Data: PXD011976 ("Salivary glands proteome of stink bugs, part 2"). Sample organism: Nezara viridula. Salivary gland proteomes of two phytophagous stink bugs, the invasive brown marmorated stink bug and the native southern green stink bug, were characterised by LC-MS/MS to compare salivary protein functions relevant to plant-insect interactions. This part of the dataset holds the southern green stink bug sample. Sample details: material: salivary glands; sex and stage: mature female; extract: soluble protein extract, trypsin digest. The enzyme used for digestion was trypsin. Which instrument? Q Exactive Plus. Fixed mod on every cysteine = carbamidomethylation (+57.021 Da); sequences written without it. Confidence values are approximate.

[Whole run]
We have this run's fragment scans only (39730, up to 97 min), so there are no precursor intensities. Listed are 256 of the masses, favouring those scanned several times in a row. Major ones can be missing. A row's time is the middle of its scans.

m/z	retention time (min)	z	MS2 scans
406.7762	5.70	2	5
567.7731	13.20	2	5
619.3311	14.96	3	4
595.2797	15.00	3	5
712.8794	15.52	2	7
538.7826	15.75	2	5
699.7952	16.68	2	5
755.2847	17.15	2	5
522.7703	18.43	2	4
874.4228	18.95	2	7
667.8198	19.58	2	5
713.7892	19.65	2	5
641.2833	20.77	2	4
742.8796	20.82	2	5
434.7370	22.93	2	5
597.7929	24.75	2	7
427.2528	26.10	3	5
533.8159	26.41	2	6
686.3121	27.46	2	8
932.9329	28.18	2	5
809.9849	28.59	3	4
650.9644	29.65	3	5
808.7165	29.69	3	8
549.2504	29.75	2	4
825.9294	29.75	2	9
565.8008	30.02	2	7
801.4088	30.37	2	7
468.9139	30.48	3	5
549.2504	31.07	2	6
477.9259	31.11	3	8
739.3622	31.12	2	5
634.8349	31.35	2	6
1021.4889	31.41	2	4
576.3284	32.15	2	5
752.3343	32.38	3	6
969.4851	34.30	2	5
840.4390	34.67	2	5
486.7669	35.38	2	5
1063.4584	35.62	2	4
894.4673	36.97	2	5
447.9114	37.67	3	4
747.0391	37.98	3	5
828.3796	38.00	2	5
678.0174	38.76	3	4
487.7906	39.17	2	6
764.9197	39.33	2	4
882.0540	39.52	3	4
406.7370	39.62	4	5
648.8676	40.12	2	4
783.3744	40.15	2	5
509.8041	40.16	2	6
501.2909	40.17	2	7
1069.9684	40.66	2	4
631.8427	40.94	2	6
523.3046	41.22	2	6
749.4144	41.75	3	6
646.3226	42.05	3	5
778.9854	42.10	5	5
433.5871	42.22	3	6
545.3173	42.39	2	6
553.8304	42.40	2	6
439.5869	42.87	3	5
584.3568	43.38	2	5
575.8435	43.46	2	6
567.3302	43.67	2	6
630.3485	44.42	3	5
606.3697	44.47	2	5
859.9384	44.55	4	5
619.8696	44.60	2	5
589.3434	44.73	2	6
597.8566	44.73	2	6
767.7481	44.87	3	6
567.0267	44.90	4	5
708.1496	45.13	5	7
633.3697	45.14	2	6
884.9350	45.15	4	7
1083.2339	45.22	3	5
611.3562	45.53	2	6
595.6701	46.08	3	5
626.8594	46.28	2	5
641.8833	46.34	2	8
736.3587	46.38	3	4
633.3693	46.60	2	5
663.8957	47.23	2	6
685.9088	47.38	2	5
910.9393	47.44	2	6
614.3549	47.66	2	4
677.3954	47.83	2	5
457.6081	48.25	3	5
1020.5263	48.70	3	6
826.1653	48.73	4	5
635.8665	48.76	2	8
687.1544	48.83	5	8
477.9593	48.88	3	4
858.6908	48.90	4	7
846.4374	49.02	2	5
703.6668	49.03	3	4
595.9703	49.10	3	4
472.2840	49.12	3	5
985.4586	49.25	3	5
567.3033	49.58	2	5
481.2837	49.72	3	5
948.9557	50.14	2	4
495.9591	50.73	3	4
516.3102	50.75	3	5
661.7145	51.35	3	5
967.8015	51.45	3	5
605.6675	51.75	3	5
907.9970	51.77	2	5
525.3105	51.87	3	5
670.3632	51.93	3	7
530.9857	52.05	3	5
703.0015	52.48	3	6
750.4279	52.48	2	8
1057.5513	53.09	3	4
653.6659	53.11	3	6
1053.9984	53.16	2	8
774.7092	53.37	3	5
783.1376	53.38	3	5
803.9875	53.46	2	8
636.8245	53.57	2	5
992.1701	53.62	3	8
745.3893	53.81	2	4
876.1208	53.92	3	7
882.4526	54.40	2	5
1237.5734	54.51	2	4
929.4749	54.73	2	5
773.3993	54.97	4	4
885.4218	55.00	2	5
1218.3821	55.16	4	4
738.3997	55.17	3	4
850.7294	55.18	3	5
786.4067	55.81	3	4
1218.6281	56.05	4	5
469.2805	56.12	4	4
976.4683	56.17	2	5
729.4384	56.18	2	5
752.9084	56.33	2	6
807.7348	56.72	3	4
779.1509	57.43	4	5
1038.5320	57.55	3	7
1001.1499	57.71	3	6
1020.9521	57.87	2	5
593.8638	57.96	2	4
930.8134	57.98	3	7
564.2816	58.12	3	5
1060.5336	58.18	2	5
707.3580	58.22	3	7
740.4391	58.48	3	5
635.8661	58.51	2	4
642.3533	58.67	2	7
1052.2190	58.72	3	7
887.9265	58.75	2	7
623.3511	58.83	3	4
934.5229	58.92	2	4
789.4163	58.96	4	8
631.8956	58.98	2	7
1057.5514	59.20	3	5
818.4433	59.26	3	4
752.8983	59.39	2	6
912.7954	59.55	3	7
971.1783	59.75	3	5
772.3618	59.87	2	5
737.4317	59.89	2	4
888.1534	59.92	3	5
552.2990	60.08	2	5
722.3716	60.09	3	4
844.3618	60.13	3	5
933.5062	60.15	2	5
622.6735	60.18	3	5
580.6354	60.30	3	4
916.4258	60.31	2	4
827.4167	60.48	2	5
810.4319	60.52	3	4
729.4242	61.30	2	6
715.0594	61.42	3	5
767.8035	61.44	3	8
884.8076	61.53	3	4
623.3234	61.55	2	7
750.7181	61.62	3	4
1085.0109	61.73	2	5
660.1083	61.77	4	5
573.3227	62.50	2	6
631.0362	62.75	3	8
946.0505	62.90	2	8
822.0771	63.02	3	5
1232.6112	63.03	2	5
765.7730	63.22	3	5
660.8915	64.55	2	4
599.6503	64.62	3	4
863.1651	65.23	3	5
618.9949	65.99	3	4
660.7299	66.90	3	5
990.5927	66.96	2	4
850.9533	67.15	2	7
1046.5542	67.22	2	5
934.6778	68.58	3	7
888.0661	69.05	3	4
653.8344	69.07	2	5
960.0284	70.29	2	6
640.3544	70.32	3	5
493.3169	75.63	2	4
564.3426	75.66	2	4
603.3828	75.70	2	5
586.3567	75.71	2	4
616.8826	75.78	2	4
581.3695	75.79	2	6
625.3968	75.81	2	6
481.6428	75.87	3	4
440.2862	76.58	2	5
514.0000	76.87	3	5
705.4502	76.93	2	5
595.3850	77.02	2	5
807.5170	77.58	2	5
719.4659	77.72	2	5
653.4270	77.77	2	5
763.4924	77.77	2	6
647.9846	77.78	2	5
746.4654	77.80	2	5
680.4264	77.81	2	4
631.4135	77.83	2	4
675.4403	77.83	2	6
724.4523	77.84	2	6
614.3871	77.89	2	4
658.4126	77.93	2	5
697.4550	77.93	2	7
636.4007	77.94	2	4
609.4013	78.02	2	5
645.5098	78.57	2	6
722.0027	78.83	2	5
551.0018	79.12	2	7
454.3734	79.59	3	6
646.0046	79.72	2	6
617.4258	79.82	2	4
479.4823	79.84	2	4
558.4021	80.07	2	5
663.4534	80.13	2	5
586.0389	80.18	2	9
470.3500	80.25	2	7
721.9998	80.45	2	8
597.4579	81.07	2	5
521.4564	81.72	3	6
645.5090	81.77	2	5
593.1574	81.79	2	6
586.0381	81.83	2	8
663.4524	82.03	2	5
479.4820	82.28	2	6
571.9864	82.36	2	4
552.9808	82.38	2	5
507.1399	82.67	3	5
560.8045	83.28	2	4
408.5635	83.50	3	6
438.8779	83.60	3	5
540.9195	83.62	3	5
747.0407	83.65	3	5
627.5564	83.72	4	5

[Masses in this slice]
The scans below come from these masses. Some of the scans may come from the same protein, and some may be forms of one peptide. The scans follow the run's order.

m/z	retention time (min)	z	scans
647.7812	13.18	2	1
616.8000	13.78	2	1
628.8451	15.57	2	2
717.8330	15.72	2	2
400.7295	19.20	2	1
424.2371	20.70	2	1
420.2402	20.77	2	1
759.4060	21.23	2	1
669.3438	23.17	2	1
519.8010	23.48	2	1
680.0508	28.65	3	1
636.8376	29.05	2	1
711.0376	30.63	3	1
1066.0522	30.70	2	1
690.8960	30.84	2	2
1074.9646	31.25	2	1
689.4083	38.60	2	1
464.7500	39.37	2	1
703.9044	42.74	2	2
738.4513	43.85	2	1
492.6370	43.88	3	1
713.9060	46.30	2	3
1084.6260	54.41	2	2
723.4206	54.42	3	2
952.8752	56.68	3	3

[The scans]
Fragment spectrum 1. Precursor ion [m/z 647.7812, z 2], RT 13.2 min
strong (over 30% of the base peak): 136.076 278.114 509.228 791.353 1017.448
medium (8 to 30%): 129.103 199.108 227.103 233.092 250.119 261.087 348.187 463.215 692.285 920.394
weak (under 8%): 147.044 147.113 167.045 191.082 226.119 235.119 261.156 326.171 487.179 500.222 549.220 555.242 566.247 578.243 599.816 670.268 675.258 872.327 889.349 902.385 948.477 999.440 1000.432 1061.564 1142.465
Fragment ions: y1 = 147.113; y2 = 261.156; y3 = 348.187; y4 = 463.215; y5 = 578.243; y6 = 692.285; y7 = 791.353; y8 = 920.394; y9 = 1017.448; y9 2+ = 509.228; y10 2+ = 566.247; b2 = 278.114; y1-H2O = 129.103; y6-NH3 = 675.258; y8-H2O = 902.385; y9-H2O = 999.440; y9-H2O 2+ = 500.222; b2-NH3 = 261.087; b4-NH3 = 487.179; a2 = 250.119; int PE-CO = 199.108; int PE = 227.103; int PEV = 326.171; int PEVND = 555.242; int PEVNDD = 670.268; Imm-Y = 136.076
Assignment: YNPEVNDDSNK (prob. 99%)
Protein: Uncharacterized protein (NEZAVI_LOCUS11039, A0A9P0MP64)

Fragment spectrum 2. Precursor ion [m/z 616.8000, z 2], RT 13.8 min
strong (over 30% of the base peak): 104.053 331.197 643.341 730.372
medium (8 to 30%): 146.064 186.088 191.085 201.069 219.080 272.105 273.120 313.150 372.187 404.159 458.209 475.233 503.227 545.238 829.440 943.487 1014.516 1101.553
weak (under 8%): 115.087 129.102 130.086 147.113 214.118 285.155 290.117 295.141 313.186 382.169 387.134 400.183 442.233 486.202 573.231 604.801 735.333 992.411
Fragment ions: y1 = 147.113; y3 = 331.197; y6 = 643.341; y7 = 730.372; y8 = 829.440; y9 = 943.487; y10 = 1014.516; y11 = 1101.553; b2 = 219.080; b3 = 290.117; b4 = 404.159; b5 = 503.227; y1-H2O = 129.102; y1-NH3 = 130.086; y3-H2O = 313.186; y4-NH3 = 442.233; b2-H2O = 201.069; b3-H2O = 272.105; b4-NH3 = 387.134; b5-NH3 = 486.202; b6-NH3 = 573.231; a2 = 191.085; a5 = 475.233; int AN = 186.088; int NV = 214.118; int SAN = 273.120; int ANV = 285.155; int PSQ-H2O = 295.141; int PSQ = 313.150; int SANV = 372.187; int SPSQ = 400.183; Imm-M = 104.053
Assignment: MSANVSPSQPSK (prob. 99%)
Protein: Uncharacterized protein (NEZAVI_LOCUS11039, A0A9P0MP64)

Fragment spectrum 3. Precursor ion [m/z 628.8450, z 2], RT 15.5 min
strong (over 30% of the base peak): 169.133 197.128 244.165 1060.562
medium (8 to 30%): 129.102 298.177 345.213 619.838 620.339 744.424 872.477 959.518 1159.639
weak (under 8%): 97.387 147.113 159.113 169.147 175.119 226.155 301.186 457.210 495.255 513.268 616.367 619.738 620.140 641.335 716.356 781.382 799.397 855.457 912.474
Fragment ions: y1 = 147.113; y2 = 244.165; y3 = 345.213; y6 = 616.367; y7 = 744.424; y8 = 872.477; y9 = 959.518; y10 = 1060.562; y11 = 1159.639; b2 = 197.128; b3 = 298.177; b5 = 513.268; b8 = 799.397; b9 = 912.474; y1-H2O = 129.102; y2-H2O = 226.155; y8-NH3 = 855.457; b5-H2O = 495.255; b8-H2O = 781.382; a2 = 169.133; precursor-H2O 2+ = 619.838; precursor-NH3 2+ = 620.339
Assignment: PVTSQQSAITPK (prob. 99%)
Protein: Uncharacterized protein (NEZAVI_LOCUS11039, A0A9P0MP64)

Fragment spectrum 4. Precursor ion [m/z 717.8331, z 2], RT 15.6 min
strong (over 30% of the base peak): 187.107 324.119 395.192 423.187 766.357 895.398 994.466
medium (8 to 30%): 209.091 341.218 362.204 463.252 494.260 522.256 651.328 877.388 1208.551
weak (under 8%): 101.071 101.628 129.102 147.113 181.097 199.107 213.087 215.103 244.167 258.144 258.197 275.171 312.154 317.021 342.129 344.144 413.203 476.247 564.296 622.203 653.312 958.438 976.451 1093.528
Fragment ions: y1 = 147.113; y2 = 275.171; y3 = 362.204; y4 = 463.252; y5 = 564.296; y6 = 651.328; y7 = 766.357; y8 = 895.398; y9 = 994.466; y10 = 1093.528; y11 = 1208.551; y12 2+ = 653.312; b3 = 342.129; y1-H2O = 129.102; y2-NH3 = 258.144; y8-H2O = 877.388; y9-H2O = 976.451; b2-H2O = 209.091; b3-H2O = 324.119; b4-H2O = 423.187; b5-H2O = 522.256; a2 = 199.107; int DV-CO = 187.107; int PD = 213.087; int DV = 215.103; int PDV = 312.154; int VED = 344.144; Imm-Q = 101.071
Assignment: EPDVVEDSTTSQK (prob. 99%)
Protein: Uncharacterized protein (NEZAVI_LOCUS11039, A0A9P0MP64)

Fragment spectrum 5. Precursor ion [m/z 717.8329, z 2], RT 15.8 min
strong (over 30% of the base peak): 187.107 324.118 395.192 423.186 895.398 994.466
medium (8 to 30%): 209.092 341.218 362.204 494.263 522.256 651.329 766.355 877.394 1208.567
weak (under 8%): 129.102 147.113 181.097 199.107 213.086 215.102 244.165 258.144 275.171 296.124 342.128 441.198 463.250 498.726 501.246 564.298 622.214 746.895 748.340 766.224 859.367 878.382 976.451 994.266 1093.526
The same precursor as scan 4 and at about the same time. Recurring here: that scan's y4, y5, y6, y7, y8, y9, y10 and y11.
Fragment ions: y1 = 147.113; y2 = 275.171; y3 = 362.204; y4 = 463.250; y5 = 564.298; y6 = 651.329; y7 = 766.355; y8 = 895.398; y9 = 994.466; y10 = 1093.526; y11 = 1208.567; b3 = 342.128; b4 = 441.198; y1-H2O = 129.102; y2-NH3 = 258.144; y7-H2O = 748.340; y8-H2O = 877.394; y9-H2O = 976.451; b2-H2O = 209.092; b3-H2O = 324.118; b4-H2O = 423.186; b5-H2O = 522.256; a2 = 199.107; int DV-CO = 187.107; int PD = 213.086; int DV = 215.102
Assignment: EPDVVEDSTTSQK (prob. 99%)
Protein: Uncharacterized protein (NEZAVI_LOCUS11039, A0A9P0MP64)

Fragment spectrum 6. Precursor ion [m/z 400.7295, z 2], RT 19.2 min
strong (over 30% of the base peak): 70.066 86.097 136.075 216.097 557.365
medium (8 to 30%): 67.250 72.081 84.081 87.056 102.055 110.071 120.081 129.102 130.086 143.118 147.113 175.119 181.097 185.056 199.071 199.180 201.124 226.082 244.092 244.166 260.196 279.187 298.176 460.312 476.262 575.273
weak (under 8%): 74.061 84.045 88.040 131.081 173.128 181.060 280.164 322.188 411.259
Fragment ions: y1 = 147.113; y2 = 260.196; y4 = 460.312; y5 = 557.365; y5 2+ = 279.187; b2 = 244.092; y1-H2O = 129.102; y1-NH3 = 130.086; b2-H2O = 226.082; a1 = 87.056; a2 = 216.097; int SI-CO = 173.128; int SI = 201.124; int PSI-H2O = 280.164; int PSI = 298.176; int PSIL = 411.259; Imm-P = 70.066; Imm-E-H2O = 84.045; Imm-K-NH3 = 84.081; Imm-L/I = 86.097; Imm-E = 102.055
Assignment: NEPSILK (prob. 90%)
Protein: Uncharacterized protein (NEZAVI_LOCUS11039, A0A9P0MP64)

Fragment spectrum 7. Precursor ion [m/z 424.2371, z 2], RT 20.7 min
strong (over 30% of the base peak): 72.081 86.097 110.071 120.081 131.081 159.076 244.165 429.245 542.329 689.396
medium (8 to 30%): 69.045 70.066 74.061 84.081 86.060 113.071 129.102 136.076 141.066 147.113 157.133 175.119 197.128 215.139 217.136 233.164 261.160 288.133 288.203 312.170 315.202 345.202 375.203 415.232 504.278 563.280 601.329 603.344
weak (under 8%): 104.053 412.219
Fragment ions: y1 = 147.113; y2 = 244.165; y3 = 315.202; y4 = 429.245; y5 = 542.329; y6 = 689.396; y6 2+ = 345.202; b2 = 159.076; y1-H2O = 129.102; y4-NH3 = 412.219; b2-H2O = 141.066; b3-H2O = 288.133; a2 = 131.081; precursor-H2O 2+ = 415.232; int FI-CO = 233.164; int FI = 261.160; int FIN = 375.203; Imm-P = 70.066; Imm-T = 74.061; Imm-K-NH3 = 84.081; Imm-L/I = 86.097; Imm-F = 120.081
Assignment: GTFINAPK (prob. 99%)
Protein: Uncharacterized protein (NEZAVI_LOCUS11039, A0A9P0MP64)

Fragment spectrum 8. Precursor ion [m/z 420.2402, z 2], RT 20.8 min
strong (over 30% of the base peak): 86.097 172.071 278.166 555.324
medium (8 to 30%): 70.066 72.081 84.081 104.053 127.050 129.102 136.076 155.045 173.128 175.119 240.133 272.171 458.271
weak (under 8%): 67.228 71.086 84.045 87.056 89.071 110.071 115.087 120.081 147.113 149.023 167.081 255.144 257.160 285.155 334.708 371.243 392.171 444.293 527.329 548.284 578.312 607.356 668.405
Fragment ions: y1 = 175.119; y2 = 272.171; y3 = 371.243; y4 = 458.271; y5 = 555.324; y5 2+ = 278.166; y6 = 668.405; y6 2+ = 334.708; b2 = 172.071; b3 = 285.155; y2-NH3 = 255.144; b2-NH3 = 155.045; a3 = 257.160; Imm-P = 70.066; Imm-V = 72.081; Imm-L/I = 86.097; Imm-N = 87.056
Assignment: GNLPSVPR (prob. 99%)
Protein: Uncharacterized protein (NEZAVI_LOCUS11039, A0A9P0MP64)

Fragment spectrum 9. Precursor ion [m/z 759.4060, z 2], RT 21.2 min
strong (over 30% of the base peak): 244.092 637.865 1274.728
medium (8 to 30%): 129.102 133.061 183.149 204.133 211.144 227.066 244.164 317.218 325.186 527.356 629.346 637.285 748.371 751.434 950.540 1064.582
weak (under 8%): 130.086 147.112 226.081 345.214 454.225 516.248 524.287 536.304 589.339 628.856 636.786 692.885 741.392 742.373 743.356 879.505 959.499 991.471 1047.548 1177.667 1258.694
Fragment ions: y1 = 147.112; y2 = 204.133; y3 = 317.218; y5 = 527.356; y8 = 879.505; y9 = 950.540; y10 = 1064.582; y11 = 1177.667; y11 2+ = 589.339; y12 = 1274.728; y12 2+ = 637.865; b2 = 244.092; b4 = 454.225; b9 = 991.471; y1-H2O = 129.102; y1-NH3 = 130.086; y10-NH3 = 1047.548; y10-NH3 2+ = 524.287; y12-H2O 2+ = 628.856; y12-NH3 2+ = 629.346; y13-H2O 2+ = 692.885; b2-H2O = 226.081; b2-NH3 = 227.066; int PI-CO = 183.149; int PI = 211.144; int PIN = 325.186
Assignment: DQPINAQSHPILGK (prob. 99%)
Protein: Uncharacterized protein (NEZAVI_LOCUS11039, A0A9P0MP64)

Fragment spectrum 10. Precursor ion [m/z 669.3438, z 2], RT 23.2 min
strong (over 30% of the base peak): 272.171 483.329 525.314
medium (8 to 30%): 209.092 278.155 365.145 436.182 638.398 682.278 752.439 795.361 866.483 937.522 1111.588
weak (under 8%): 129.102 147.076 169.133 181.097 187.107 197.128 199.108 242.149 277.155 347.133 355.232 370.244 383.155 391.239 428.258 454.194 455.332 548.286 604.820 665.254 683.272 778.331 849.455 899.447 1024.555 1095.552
Fragment ions: y2 = 272.171; y4 = 428.258; y5 = 525.314; y6 = 638.398; y7 = 752.439; y8 = 866.483; y9 = 937.522; y10 = 1024.555; y11 = 1111.588; y12 2+ = 604.820; y8-NH3 = 849.455; b2-H2O = 209.092; b4-H2O = 383.155; b5-H2O = 454.194; b7-H2O = 682.278; b8-H2O = 795.361; a2 = 199.108; int VP-CO = 169.133; int VP = 197.128
Assignment: EPSSANNLPGVPR (prob. 99%)
Protein: Uncharacterized protein (NEZAVI_LOCUS11039, A0A9P0MP64)

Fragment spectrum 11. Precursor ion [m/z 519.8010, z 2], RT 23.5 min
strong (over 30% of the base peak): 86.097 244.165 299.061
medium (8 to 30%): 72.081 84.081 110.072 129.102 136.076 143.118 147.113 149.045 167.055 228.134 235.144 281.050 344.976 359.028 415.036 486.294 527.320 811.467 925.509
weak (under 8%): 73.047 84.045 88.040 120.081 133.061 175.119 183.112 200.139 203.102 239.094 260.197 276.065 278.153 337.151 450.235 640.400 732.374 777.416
Fragment ions: y1 = 147.113; y2 = 244.165; y5 = 527.320; y6 = 640.400; y8 = 811.467; y9 = 925.509; b2 = 228.134; y1-H2O = 129.102; a2 = 200.139; Imm-V = 72.081; Imm-K-NH3 = 84.081; Imm-L/I = 86.097
Assignment: INGNLPSVPK (prob. 99%)
Protein: Uncharacterized protein (NEZAVI_LOCUS11039, A0A9P0MP64)

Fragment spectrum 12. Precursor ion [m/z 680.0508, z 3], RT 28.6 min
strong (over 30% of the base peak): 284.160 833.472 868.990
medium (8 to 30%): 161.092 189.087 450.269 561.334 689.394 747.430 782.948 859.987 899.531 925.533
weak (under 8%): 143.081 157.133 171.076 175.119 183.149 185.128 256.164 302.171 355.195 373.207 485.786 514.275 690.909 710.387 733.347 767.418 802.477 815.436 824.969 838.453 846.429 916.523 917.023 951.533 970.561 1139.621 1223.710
Fragment ions: y1 = 175.119; y5 = 561.334; y6 = 689.394; y7 = 802.477; y8 = 899.531; y8 2+ = 450.269; y9 = 970.561; y9 2+ = 485.786; y12 = 1223.710; y14 2+ = 747.430; y15 2+ = 782.948; y16 2+ = 833.472; y17 2+ = 868.990; y18 2+ = 925.533; b2 = 189.087; b3 = 302.171; b4 = 373.207; b8 = 815.436; b12 = 1139.621; y17-H2O 2+ = 859.987; y18-H2O 2+ = 916.523; y18-NH3 2+ = 917.023; b2-H2O = 171.076; b3-H2O = 284.160; b4-H2O = 355.195; a2 = 161.092; int IA-CO = 157.133; int IA = 185.128
Assignment: STIATANRPGVAPLQSSVIR (prob. 99%)
Protein: Uncharacterized protein (NEZAVI_LOCUS11039, A0A9P0MP64)

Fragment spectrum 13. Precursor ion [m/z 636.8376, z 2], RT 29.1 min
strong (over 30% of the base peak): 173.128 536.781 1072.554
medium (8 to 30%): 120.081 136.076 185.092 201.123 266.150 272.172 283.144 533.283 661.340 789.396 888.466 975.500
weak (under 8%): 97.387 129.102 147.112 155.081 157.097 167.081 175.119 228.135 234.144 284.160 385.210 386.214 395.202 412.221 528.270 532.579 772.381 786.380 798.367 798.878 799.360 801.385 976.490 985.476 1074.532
Fragment ions: y1 = 175.119; y2 = 272.172; y3 = 386.214; y4 = 533.283; y5 = 661.340; y6 = 789.396; y6 2+ = 395.202; y7 = 888.466; y8 = 975.500; y9 = 1072.554; y9 2+ = 536.781; b2 = 201.123; b4 = 385.210; y9-NH3 2+ = 528.270; a2 = 173.128; int PS-CO = 157.097; int PS-H2O = 167.081; int PS = 185.092; int VQ = 228.135; int PSV-H2O = 266.150; int PSV = 284.160; int PSVQ = 412.221; Imm-F = 120.081
Assignment: SIPSVQQFNPR (prob. 99%)
Protein: Uncharacterized protein (NEZAVI_LOCUS11039, A0A9P0MP64)

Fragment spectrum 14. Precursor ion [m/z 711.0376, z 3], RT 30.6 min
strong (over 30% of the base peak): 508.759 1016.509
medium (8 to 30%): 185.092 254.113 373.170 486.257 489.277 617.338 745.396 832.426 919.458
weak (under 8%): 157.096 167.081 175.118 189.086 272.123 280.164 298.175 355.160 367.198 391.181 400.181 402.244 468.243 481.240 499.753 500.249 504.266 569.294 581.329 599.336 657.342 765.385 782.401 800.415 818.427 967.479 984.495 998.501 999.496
Fragment ions: y1 = 175.118; y3 = 402.244; y4 = 489.277; y6 = 745.396; y7 = 832.426; y8 = 919.458; y9 = 1016.509; y9 2+ = 508.759; y12 2+ = 657.342; b2 = 189.086; b4 = 391.181; b5 = 504.266; b8 = 818.427; y9-H2O = 998.501; y9-H2O 2+ = 499.753; y9-NH3 2+ = 500.249; b3-H2O = 272.123; b4-H2O = 373.170; b5-H2O = 486.257; b6-H2O = 599.336; b8-H2O = 800.415; b10-H2O = 984.495; int SP-CO = 157.096; int SP-H2O = 167.081; int SP = 185.092; int PSI-H2O = 280.164; int PSI = 298.175; int PSSQ = 400.181; int PSIPSS = 569.294; y9-H2O 13C = 999.496
Assignment: STTTILNSPSIPSSQQSNIR (prob. 99%)
Protein: Uncharacterized protein (NEZAVI_LOCUS11039, A0A9P0MP64)

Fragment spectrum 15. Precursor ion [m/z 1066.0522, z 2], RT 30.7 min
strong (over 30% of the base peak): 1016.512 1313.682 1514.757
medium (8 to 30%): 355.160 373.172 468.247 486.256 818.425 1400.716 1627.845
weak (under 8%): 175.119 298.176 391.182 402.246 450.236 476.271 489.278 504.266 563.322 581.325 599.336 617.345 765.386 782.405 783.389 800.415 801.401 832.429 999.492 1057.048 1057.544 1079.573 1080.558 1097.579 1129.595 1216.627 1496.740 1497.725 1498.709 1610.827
Same neutral mass as scan 14, at another charge and at about the same time. The peaks in common include that scan's b4, b5, b8, y1, y3, y4, y7 and y9.
Fragment ions: y1 = 175.119; y3 = 402.246; y4 = 489.278; y7 = 832.429; y9 = 1016.512; y10 = 1129.595; y11 = 1216.627; y12 = 1313.682; y13 = 1400.716; y15 = 1627.845; b4 = 391.182; b5 = 504.266; b6 = 617.345; b8 = 818.425; b15 = 1514.757; y9-NH3 = 999.492; b4-H2O = 373.172; b5-H2O = 486.256; b6-H2O = 599.336; b8-H2O = 800.415; b8-NH3 = 801.401; b11-H2O = 1097.579; a5 = 476.271; precursor-H2O 2+ = 1057.048; precursor-NH3 2+ = 1057.544; int PSI = 298.176
Assignment: STTTILNSPSIPSSQQSNIR (prob. 99%)
Protein: Uncharacterized protein (NEZAVI_LOCUS11039, A0A9P0MP64)

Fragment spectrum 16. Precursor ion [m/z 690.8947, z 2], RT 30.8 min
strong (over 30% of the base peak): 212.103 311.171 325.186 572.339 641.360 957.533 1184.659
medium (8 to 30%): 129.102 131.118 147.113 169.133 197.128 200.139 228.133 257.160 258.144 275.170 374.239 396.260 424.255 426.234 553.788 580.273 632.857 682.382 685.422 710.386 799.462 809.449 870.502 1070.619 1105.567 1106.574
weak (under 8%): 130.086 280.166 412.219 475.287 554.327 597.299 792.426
Fragment ions: y1 = 147.113; y2 = 275.170; y3 = 374.239; y4 = 475.287; y5 = 572.339; y6 = 685.422; y7 = 799.462; y8 = 870.502; y9 = 957.533; y10 = 1070.619; y11 = 1184.659; y12 2+ = 641.360; b2 = 197.128; b3 = 311.171; b4 = 424.255; b8 = 809.449; y1-H2O = 129.102; y1-NH3 = 130.086; y2-H2O = 257.160; y2-NH3 = 258.144; y5-H2O = 554.327; b8-NH3 = 792.426; a2 = 169.133; a4 = 396.260; precursor-NH3 2+ = 682.382; int NI-CO = 200.139; int PN = 212.103; int NI = 228.133; int PNI = 325.186; int PNIS = 412.219; int NIPT = 426.234; int PNISAN = 597.299
Assignment: VPNISANIPTVQK (prob. 99%)
Protein: Uncharacterized protein (NEZAVI_LOCUS11039, A0A9P0MP64)

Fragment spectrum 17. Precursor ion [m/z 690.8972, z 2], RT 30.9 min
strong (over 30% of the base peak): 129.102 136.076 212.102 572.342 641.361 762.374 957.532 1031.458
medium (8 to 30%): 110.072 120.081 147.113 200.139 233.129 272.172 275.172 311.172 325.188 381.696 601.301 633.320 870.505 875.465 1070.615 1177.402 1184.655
Same precursor as scan 16 and at about the same time. Recurring here: scan 16's y1, y2, y5, y8, y9, y10, y11 and y12 2+.
Fragment ions: y1 = 147.113; y2 = 275.172; y5 = 572.342; y8 = 870.505; y9 = 957.532; y10 = 1070.615; y11 = 1184.655; y12 2+ = 641.361; b3 = 311.172; y1-H2O = 129.102; int PNI = 325.188
Assignment: VPNISANIPTVQK (prob. 99%)
Protein: Uncharacterized protein (NEZAVI_LOCUS11039, A0A9P0MP64)

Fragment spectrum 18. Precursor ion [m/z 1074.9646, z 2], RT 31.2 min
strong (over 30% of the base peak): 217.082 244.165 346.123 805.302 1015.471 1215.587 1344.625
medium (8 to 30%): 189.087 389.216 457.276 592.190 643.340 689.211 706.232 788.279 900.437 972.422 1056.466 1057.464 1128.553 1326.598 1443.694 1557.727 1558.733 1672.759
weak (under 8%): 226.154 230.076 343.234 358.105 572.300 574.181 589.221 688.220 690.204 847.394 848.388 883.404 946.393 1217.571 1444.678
Fragment ions: y2 = 244.165; y3 = 343.234; y4 = 457.276; y5 = 572.300; y6 = 643.340; y8 = 900.437; y9 = 1015.471; y10 = 1128.553; y11 = 1215.587; y12 = 1344.625; y13 = 1443.694; y14 = 1557.727; y15 = 1672.759; b2 = 217.082; b3 = 346.123; b5 = 592.190; b6 = 706.232; b7 = 805.302; y2-H2O = 226.154; b5-H2O = 574.181; b6-H2O = 688.220; b6-NH3 = 689.211; b7-NH3 = 788.279; a2 = 189.087; int DN = 230.076; y14 13C = 1558.733
Assignment: SEEMDNVESIDQEADNVPK (prob. 99%)
Protein: Uncharacterized protein (NEZAVI_LOCUS11039, A0A9P0MP64)

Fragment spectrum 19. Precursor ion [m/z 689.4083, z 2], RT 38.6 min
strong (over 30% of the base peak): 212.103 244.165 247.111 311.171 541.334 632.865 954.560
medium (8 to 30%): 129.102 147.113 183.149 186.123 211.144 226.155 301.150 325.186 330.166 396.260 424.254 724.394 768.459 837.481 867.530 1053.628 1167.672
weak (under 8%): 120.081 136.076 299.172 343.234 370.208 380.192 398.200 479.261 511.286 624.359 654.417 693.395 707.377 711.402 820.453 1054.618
Fragment ions: y1 = 147.113; y2 = 244.165; y3 = 343.234; y5 = 541.334; y6 = 654.417; y7 = 768.459; y8 = 867.530; y9 = 954.560; y10 = 1053.628; y11 = 1167.672; y12 2+ = 632.865; b2 = 211.144; b3 = 325.186; b4 = 424.254; b5 = 511.286; b7 = 724.394; b8 = 837.481; y1-H2O = 129.102; y2-H2O = 226.155; b7-NH3 = 707.377; b8-NH3 = 820.453; a2 = 183.149; a4 = 396.260; int PN = 212.103; int NVS = 301.150; int PNV = 311.171; int PNVS = 398.200
Assignment: LPNVSVNIPTVPK (prob. 99%)
Protein: Uncharacterized protein (NEZAVI_LOCUS11039, A0A9P0MP64)

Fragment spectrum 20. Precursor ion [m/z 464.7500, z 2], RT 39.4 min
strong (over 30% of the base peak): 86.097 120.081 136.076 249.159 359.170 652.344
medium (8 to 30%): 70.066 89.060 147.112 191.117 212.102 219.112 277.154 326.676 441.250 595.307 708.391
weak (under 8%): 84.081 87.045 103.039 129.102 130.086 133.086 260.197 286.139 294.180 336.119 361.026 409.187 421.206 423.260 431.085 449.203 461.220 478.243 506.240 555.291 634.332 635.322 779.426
Fragment ions: y1 = 147.112; y2 = 294.180; y3 = 441.250; y4 = 555.291; y5 = 652.344; y5 2+ = 326.676; b2 = 277.154; b5 = 635.322; y1-H2O = 129.102; y1-NH3 = 130.086; a2 = 249.159; int PN = 212.102; int PNF = 359.170; int NFF = 409.187; int PNFF = 506.240; Imm-P = 70.066; Imm-K-NH3 = 84.081; Imm-L/I = 86.097; Imm-F = 120.081; Imm-Y = 136.076
Assignment: YIPNFFK (prob. 99%)
Protein: Uncharacterized protein (NEZAVI_LOCUS11039, A0A9P0MP64)

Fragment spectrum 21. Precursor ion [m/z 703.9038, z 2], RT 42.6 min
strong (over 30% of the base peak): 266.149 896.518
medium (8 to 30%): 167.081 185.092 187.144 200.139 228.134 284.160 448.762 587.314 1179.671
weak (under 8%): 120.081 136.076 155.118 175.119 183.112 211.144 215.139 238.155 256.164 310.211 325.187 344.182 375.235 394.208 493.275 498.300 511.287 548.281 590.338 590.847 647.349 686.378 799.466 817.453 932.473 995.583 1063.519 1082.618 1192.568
Fragment ions: y1 = 175.119; y3 = 375.235; y5 = 587.314; y6 = 686.378; y7 = 799.466; y8 = 896.518; y8 2+ = 448.762; y9 = 995.583; y9 2+ = 498.300; y10 = 1082.618; y11 = 1179.671; y11 2+ = 590.338; b2 = 228.134; b3 = 325.187; b5 = 511.287; b4-H2O = 394.208; b5-H2O = 493.275; a2 = 200.139; int PS-H2O = 167.081; int PS = 185.092; int LP = 211.144; int PSV-H2O = 266.149; int PSV = 284.160; int VPI = 310.211
Assignment: NLPSVPIVPDISR (prob. 99%)
Protein: Uncharacterized protein (NEZAVI_LOCUS11039, A0A9P0MP64)
Likely interfering peptide: TIEMDGLVWGASK (2+), giving b2 = 215.139; b3 = 344.182; y5 = 548.281; y6 = 647.349; y8 = 817.453; y10 = 1063.519; y11 = 1192.568

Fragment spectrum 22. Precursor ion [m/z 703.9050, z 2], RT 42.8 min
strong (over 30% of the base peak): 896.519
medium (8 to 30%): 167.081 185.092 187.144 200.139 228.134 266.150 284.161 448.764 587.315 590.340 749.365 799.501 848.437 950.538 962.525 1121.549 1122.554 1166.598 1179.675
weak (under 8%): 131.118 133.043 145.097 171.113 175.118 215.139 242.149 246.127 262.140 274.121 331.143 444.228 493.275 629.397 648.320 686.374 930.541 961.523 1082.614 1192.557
The same precursor as scan 21 and at about the same time. Recurring here: that scan's y1, y5, y6, y8, y8 2+, y10, y11 and y11 2+.
Fragment ions: y1 = 175.118; y5 = 587.315; y6 = 686.374; y8 = 896.519; y8 2+ = 448.764; y10 = 1082.614; y11 = 1179.675; y11 2+ = 590.340; b2 = 228.134; b5-H2O = 493.275; a2 = 200.139; int PS-H2O = 167.081; int PS = 185.092; int PSV-H2O = 266.150; int PSV = 284.161
Assignment: NLPSVPIVPDISR (prob. 99%)
Protein: Uncharacterized protein (NEZAVI_LOCUS11039, A0A9P0MP64)

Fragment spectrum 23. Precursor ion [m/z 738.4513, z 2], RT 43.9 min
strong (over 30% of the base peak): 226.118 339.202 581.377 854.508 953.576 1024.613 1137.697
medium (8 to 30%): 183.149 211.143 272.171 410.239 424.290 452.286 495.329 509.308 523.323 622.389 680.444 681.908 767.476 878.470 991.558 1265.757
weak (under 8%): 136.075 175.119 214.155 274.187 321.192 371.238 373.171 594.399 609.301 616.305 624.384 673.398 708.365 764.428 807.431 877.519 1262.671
Fragment ions: y1 = 175.119; y2 = 272.171; y3 = 371.238; y5 = 581.377; y6 = 680.444; y7 = 767.476; y8 = 854.508; y9 = 953.576; y10 = 1024.613; y11 = 1137.697; y12 = 1265.757; y13 2+ = 681.908; b2 = 211.143; b3 = 339.202; b4 = 452.286; b5 = 523.323; b6 = 622.389; y13-NH3 2+ = 673.398; b3-H2O = 321.192; b9-H2O = 877.519; a2 = 183.149; a4 = 424.290; a5 = 495.329; a6 = 594.399; int PQ = 226.118; int PQIA = 410.239; int PQIAV = 509.308
Assignment: LPQIAVSSVPLVPR (prob. 99%)
Protein: Uncharacterized protein (NEZAVI_LOCUS11039, A0A9P0MP64)

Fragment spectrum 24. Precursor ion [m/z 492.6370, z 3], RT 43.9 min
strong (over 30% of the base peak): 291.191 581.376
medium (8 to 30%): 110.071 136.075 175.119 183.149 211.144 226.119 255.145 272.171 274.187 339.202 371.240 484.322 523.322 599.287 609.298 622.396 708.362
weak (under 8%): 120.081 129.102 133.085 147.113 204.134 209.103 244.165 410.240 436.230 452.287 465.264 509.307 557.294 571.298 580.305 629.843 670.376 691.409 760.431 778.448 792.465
Same neutral mass as scan 23, in a different charge state and at about the same time. Recurring here: scan 23's b3, b4, b5, b6, y1, y2, y3 and y5.
Fragment ions: y1 = 175.119; y2 = 272.171; y3 = 371.240; y4 = 484.322; y5 = 581.376; y5 2+ = 291.191; b2 = 211.144; b3 = 339.202; b4 = 452.287; b5 = 523.322; b6 = 622.396; y2-NH3 = 255.145; b7-H2O = 691.409; b8-H2O = 778.448; a2 = 183.149; int PQ = 226.119; int PQIA = 410.240; int PQIAV = 509.307
Assignment: LPQIAVSSVPLVPR (prob. 99%)
Protein: Uncharacterized protein (NEZAVI_LOCUS11039, A0A9P0MP64)

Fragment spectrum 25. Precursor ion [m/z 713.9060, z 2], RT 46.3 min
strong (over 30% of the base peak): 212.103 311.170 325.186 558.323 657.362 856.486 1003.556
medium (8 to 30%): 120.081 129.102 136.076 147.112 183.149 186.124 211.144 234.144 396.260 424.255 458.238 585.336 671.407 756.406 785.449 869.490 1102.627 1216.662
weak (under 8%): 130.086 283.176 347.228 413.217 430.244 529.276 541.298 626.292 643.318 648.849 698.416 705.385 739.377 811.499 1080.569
Fragment ions: y1 = 147.112; y2 = 234.144; y3 = 347.228; y5 = 558.323; y6 = 671.407; y7 = 785.449; y8 = 856.486; y9 = 1003.556; y10 = 1102.627; y11 = 1216.662; y12 2+ = 657.362; b2 = 211.144; b3 = 325.186; b4 = 424.255; b7 = 756.406; b8 = 869.490; y1-H2O = 129.102; y1-NH3 = 130.086; y5-NH3 = 541.298; y12-NH3 2+ = 648.849; b7-NH3 = 739.377; a2 = 183.149; a4 = 396.260; precursor-NH3 2+ = 705.385; int PN = 212.103; int PNV = 311.170; int PNVF = 458.238; int PNVFA = 529.276; int PNVFAN = 643.318; Imm-F = 120.081
Assignment: IPNVFANIPNISK (prob. 99%)
Protein: Uncharacterized protein (NEZAVI_LOCUS11039, A0A9P0MP64)

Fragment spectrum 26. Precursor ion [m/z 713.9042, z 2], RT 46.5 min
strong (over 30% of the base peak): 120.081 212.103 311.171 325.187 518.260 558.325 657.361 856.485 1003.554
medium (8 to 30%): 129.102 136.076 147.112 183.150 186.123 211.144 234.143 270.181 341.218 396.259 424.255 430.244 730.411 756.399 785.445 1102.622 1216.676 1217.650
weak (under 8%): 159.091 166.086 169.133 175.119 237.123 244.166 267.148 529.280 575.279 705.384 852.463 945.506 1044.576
Same precursor as scan 25 and at about the same time. Shared peaks include that scan's y2, y5, y7, y8, y9, y10, y11 and y12 2+.
Fragment ions: y1 = 147.112; y2 = 234.143; y5 = 558.325; y7 = 785.445; y8 = 856.485; y9 = 1003.554; y10 = 1102.622; y11 = 1216.676; y12 2+ = 657.361; b2 = 211.144; b3 = 325.187; b4 = 424.255; b7 = 756.399; y1-H2O = 129.102; b8-NH3 = 852.463; a2 = 183.150; a4 = 396.259; precursor-NH3 2+ = 705.384; int PN = 212.103; int PNV = 311.171; Imm-F = 120.081
Assignment: IPNVFANIPNISK (prob. 99%)
Protein: Uncharacterized protein (NEZAVI_LOCUS11039, A0A9P0MP64)

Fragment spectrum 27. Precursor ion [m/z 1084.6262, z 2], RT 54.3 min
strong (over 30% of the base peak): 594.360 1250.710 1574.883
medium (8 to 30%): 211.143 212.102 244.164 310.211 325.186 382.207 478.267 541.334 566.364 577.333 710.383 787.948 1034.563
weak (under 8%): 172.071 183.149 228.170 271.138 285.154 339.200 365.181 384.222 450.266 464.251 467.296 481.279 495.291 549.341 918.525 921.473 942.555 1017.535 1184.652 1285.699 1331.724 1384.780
Fragment ions: y2 = 244.164; y5 = 541.334; y11 2+ = 577.333; y12 = 1250.710; y15 = 1574.883; y15 2+ = 787.948; y18 2+ = 942.555; b2 = 172.071; b3 = 285.154; b4 = 382.207; b5 = 495.291; b6 = 594.360; b9 = 918.525; b4-NH3 = 365.181; b5-NH3 = 478.267; a5 = 467.296; a6 = 566.364; int LP-CO = 183.149; int LP = 211.143; int PN = 212.102; int PLV = 310.211; int NLP = 325.186
Assignment: GNLPLVPNIPNLSANIPTVPK (prob. 90%)
Protein: Uncharacterized protein (NEZAVI_LOCUS11039, A0A9P0MP64)

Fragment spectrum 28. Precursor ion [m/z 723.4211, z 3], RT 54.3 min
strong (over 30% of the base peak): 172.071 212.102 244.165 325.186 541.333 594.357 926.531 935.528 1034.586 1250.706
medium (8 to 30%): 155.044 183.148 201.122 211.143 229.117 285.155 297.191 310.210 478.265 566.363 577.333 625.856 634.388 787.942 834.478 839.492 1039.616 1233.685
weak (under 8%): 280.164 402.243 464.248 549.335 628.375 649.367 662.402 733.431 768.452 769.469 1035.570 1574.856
The same neutral mass as scan 27, at another charge and at about the same time. Recurring here: that scan's b2, b3, b6, y2, y5, y11 2+, y12 and y15 2+.
Fragment ions: y2 = 244.165; y5 = 541.333; y7 = 768.452; y8 = 839.492; y9 = 926.531; y10 = 1039.616; y11 2+ = 577.333; y12 = 1250.706; y12 2+ = 625.856; y15 2+ = 787.942; b2 = 172.071; b3 = 285.155; b6 = 594.357; y12-NH3 = 1233.685; b2-NH3 = 155.044; b5-NH3 = 478.265; a6 = 566.363; int LP-CO = 183.148; int LS = 201.122; int LP = 211.143; int PN = 212.102; int PLV = 310.210; int NLP = 325.186; int PLVPNI = 634.388; int PNIPNL = 649.367
Assignment: GNLPLVPNIPNLSANIPTVPK (prob. 99%)
Protein: Uncharacterized protein (NEZAVI_LOCUS11039, A0A9P0MP64)
Likely interfering peptide: DIGQVTTALFGLGR (2+), giving b2 = 229.117; y4 = 402.243; y7 = 733.431; y8 = 834.478; y9 = 935.528

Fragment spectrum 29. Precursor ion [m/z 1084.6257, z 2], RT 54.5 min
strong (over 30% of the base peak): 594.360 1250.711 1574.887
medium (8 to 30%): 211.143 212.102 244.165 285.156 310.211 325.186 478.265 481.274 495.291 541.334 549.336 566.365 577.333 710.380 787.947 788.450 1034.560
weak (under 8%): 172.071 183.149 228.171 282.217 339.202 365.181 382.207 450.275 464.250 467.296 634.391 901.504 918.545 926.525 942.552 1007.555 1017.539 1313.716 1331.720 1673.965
The same precursor as scan 27 and at about the same time. Recurring here: that scan's b9, y2, y5, y11 2+, y12, y15, y15 2+ and y18 2+.
Fragment ions: y2 = 244.165; y5 = 541.334; y9 = 926.525; y11 2+ = 577.333; y12 = 1250.711; y15 = 1574.887; y15 2+ = 787.947; y16 = 1673.965; y18 2+ = 942.552; b2 = 172.071; b3 = 285.156; b4 = 382.207; b5 = 495.291; b6 = 594.360; b9 = 918.545; b4-NH3 = 365.181; b5-NH3 = 478.265; b9-NH3 = 901.504; a5 = 467.296; a6 = 566.365; int LP-CO = 183.149; int LP = 211.143; int PN = 212.102; int PLV = 310.211; int NLP = 325.186; int PLVPNI = 634.391; y15 2+ 13C = 788.450
Assignment: GNLPLVPNIPNLSANIPTVPK (prob. 98%)
Protein: Uncharacterized protein (NEZAVI_LOCUS11039, A0A9P0MP64)

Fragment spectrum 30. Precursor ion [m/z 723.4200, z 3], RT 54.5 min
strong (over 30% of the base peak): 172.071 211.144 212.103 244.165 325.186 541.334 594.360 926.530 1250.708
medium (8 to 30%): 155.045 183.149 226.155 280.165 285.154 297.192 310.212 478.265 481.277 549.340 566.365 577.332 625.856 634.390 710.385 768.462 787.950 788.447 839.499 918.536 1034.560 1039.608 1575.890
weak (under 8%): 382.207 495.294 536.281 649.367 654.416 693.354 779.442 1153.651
The same neutral mass as scan 27, at another charge and at about the same time. Shared peaks include that scan's b5, b6, b9, y2, y5, y11 2+, y12 and y15 2+.
Fragment ions: y2 = 244.165; y5 = 541.334; y6 = 654.416; y7 = 768.462; y8 = 839.499; y9 = 926.530; y10 = 1039.608; y11 = 1153.651; y11 2+ = 577.332; y12 = 1250.708; y12 2+ = 625.856; y15 2+ = 787.950; b2 = 172.071; b3 = 285.154; b4 = 382.207; b5 = 495.294; b6 = 594.360; b9 = 918.536; y2-H2O = 226.155; y15-NH3 2+ = 779.442; b2-NH3 = 155.045; b5-NH3 = 478.265; a6 = 566.365; int LP-CO = 183.149; int LP = 211.144; int PN = 212.103; int PLV = 310.212; int NLP = 325.186; int PNIPN = 536.281; int PLVPNI = 634.390; int PNIPNL = 649.367; y15 2+ 13C = 788.447
Assignment: GNLPLVPNIPNLSANIPTVPK (prob. 99%)
Protein: Uncharacterized protein (NEZAVI_LOCUS11039, A0A9P0MP64)

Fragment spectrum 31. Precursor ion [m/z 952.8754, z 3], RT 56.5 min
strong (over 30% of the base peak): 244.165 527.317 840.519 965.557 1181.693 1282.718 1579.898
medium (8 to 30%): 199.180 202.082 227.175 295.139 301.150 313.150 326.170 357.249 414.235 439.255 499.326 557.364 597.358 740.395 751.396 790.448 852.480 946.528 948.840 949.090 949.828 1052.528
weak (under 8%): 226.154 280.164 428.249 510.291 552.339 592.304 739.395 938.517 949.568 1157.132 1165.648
Fragment ions: y2 = 244.165; y3 = 357.249; y5 = 557.364; y8 = 840.519; y12 = 1181.693; y16 = 1579.898; y16 2+ = 790.448; y19 2+ = 946.528; y23 2+ = 1165.648; b2 = 227.175; b4 = 428.249; b5 = 527.317; b7 = 739.395; b8 = 852.480; b9 = 965.557; y2-H2O = 226.154; y23-NH3 2+ = 1157.132; b5-NH3 = 510.291; a2 = 199.180; a5 = 499.326; int SN = 202.082; int PSQ-H2O = 295.139; int SNV = 301.150; int PSQ = 313.150; int PDL = 326.170; int ISNV = 414.235; int PDLL = 439.255; int PSVSIL = 597.358
Assignment: IISNVPDLLPSQPSLTGGNLPSVSILPK (prob. 90%)
Protein: Uncharacterized protein (NEZAVI_LOCUS11039, A0A9P0MP64)

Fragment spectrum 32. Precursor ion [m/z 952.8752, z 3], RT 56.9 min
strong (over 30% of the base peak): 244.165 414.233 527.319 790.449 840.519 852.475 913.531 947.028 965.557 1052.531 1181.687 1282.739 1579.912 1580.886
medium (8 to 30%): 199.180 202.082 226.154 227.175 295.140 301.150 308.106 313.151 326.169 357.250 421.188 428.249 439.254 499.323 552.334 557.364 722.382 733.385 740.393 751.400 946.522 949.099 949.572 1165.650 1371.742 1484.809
The same precursor as scan 31 and at about the same time. The peaks in common include scan 31's y3, y5, y8, y12, y16, y16 2+, y19 2+ and y23 2+.
Fragment ions: y2 = 244.165; y3 = 357.250; y5 = 557.364; y8 = 840.519; y12 = 1181.687; y13 = 1282.739; y16 = 1579.912; y16 2+ = 790.449; y19 2+ = 946.522; y23 2+ = 1165.650; b2 = 227.175; b4 = 428.249; b5 = 527.319; b8 = 852.475; b9 = 965.557; y2-H2O = 226.154; a2 = 199.180; a5 = 499.323; int SN = 202.082; int PSQ-H2O = 295.140; int SNV = 301.150; int PSQ = 313.151; int PDL = 326.169; int ISNV = 414.233; int PDLL = 439.254; y19 2+ 13C = 947.028
Assignment: IISNVPDLLPSQPSLTGGNLPSVSILPK (prob. 90%)
Protein: Uncharacterized protein (NEZAVI_LOCUS11039, A0A9P0MP64)

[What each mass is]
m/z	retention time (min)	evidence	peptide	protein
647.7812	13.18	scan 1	YNPEVNDDSNK	Uncharacterized protein (A0A9P0MP64)
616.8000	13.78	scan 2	MSANVSPSQPSK	Uncharacterized protein (A0A9P0MP64)
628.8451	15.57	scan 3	PVTSQQSAITPK	Uncharacterized protein (A0A9P0MP64)
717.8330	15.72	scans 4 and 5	EPDVVEDSTTSQK	Uncharacterized protein (A0A9P0MP64)
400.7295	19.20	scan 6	NEPSILK	Uncharacterized protein (A0A9P0MP64)
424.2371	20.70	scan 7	GTFINAPK	Uncharacterized protein (A0A9P0MP64)
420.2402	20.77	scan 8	GNLPSVPR	Uncharacterized protein (A0A9P0MP64)
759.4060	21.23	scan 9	DQPINAQSHPILGK	Uncharacterized protein (A0A9P0MP64)
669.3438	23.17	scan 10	EPSSANNLPGVPR	Uncharacterized protein (A0A9P0MP64)
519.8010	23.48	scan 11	INGNLPSVPK	Uncharacterized protein (A0A9P0MP64)
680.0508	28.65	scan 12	STIATANRPGVAPLQSSVIR	Uncharacterized protein (A0A9P0MP64)
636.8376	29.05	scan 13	SIPSVQQFNPR	Uncharacterized protein (A0A9P0MP64)
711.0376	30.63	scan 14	STTTILNSPSIPSSQQSNIR	Uncharacterized protein (A0A9P0MP64)
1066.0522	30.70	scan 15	STTTILNSPSIPSSQQSNIR	Uncharacterized protein (A0A9P0MP64)
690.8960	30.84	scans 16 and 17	VPNISANIPTVQK	Uncharacterized protein (A0A9P0MP64)
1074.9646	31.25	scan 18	SEEMDNVESIDQEADNVPK	Uncharacterized protein (A0A9P0MP64)
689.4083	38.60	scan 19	LPNVSVNIPTVPK	Uncharacterized protein (A0A9P0MP64)
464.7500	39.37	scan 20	YIPNFFK	Uncharacterized protein (A0A9P0MP64)
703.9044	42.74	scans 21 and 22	NLPSVPIVPDISR	Uncharacterized protein (A0A9P0MP64)
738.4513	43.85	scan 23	LPQIAVSSVPLVPR	Uncharacterized protein (A0A9P0MP64)
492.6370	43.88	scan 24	LPQIAVSSVPLVPR	Uncharacterized protein (A0A9P0MP64)
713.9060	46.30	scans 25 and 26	IPNVFANIPNISK	Uncharacterized protein (A0A9P0MP64)
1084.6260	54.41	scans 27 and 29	GNLPLVPNIPNLSANIPTVPK	Uncharacterized protein (A0A9P0MP64)
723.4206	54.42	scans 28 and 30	GNLPLVPNIPNLSANIPTVPK	Uncharacterized protein (A0A9P0MP64)
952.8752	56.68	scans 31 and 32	IISNVPDLLPSQPSLTGGNLPSVSILPK	Uncharacterized protein (A0A9P0MP64)

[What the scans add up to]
- Scans 1, 2, 3, 4, 5, 6, 7, 8, 9, 10, 11, 12, 13, 14, 15, 16, 17, 18, 19, 20, 21, 22, 23, 24, 25, 26, 27, 28, 29, 30, 31 and 32: 22 peptides of Uncharacterized protein (NEZAVI_LOCUS11039, A0A9P0MP64). These scans cover residues 572-611, 667-687, 759-779, 849-882, 925-932, 943-975, 1123-1175, 1263-1276, 1341-1347, 1358-1369, 1387-1397, 1412-1424, 1431-1444 and 1465-1483 of its 3951 residues.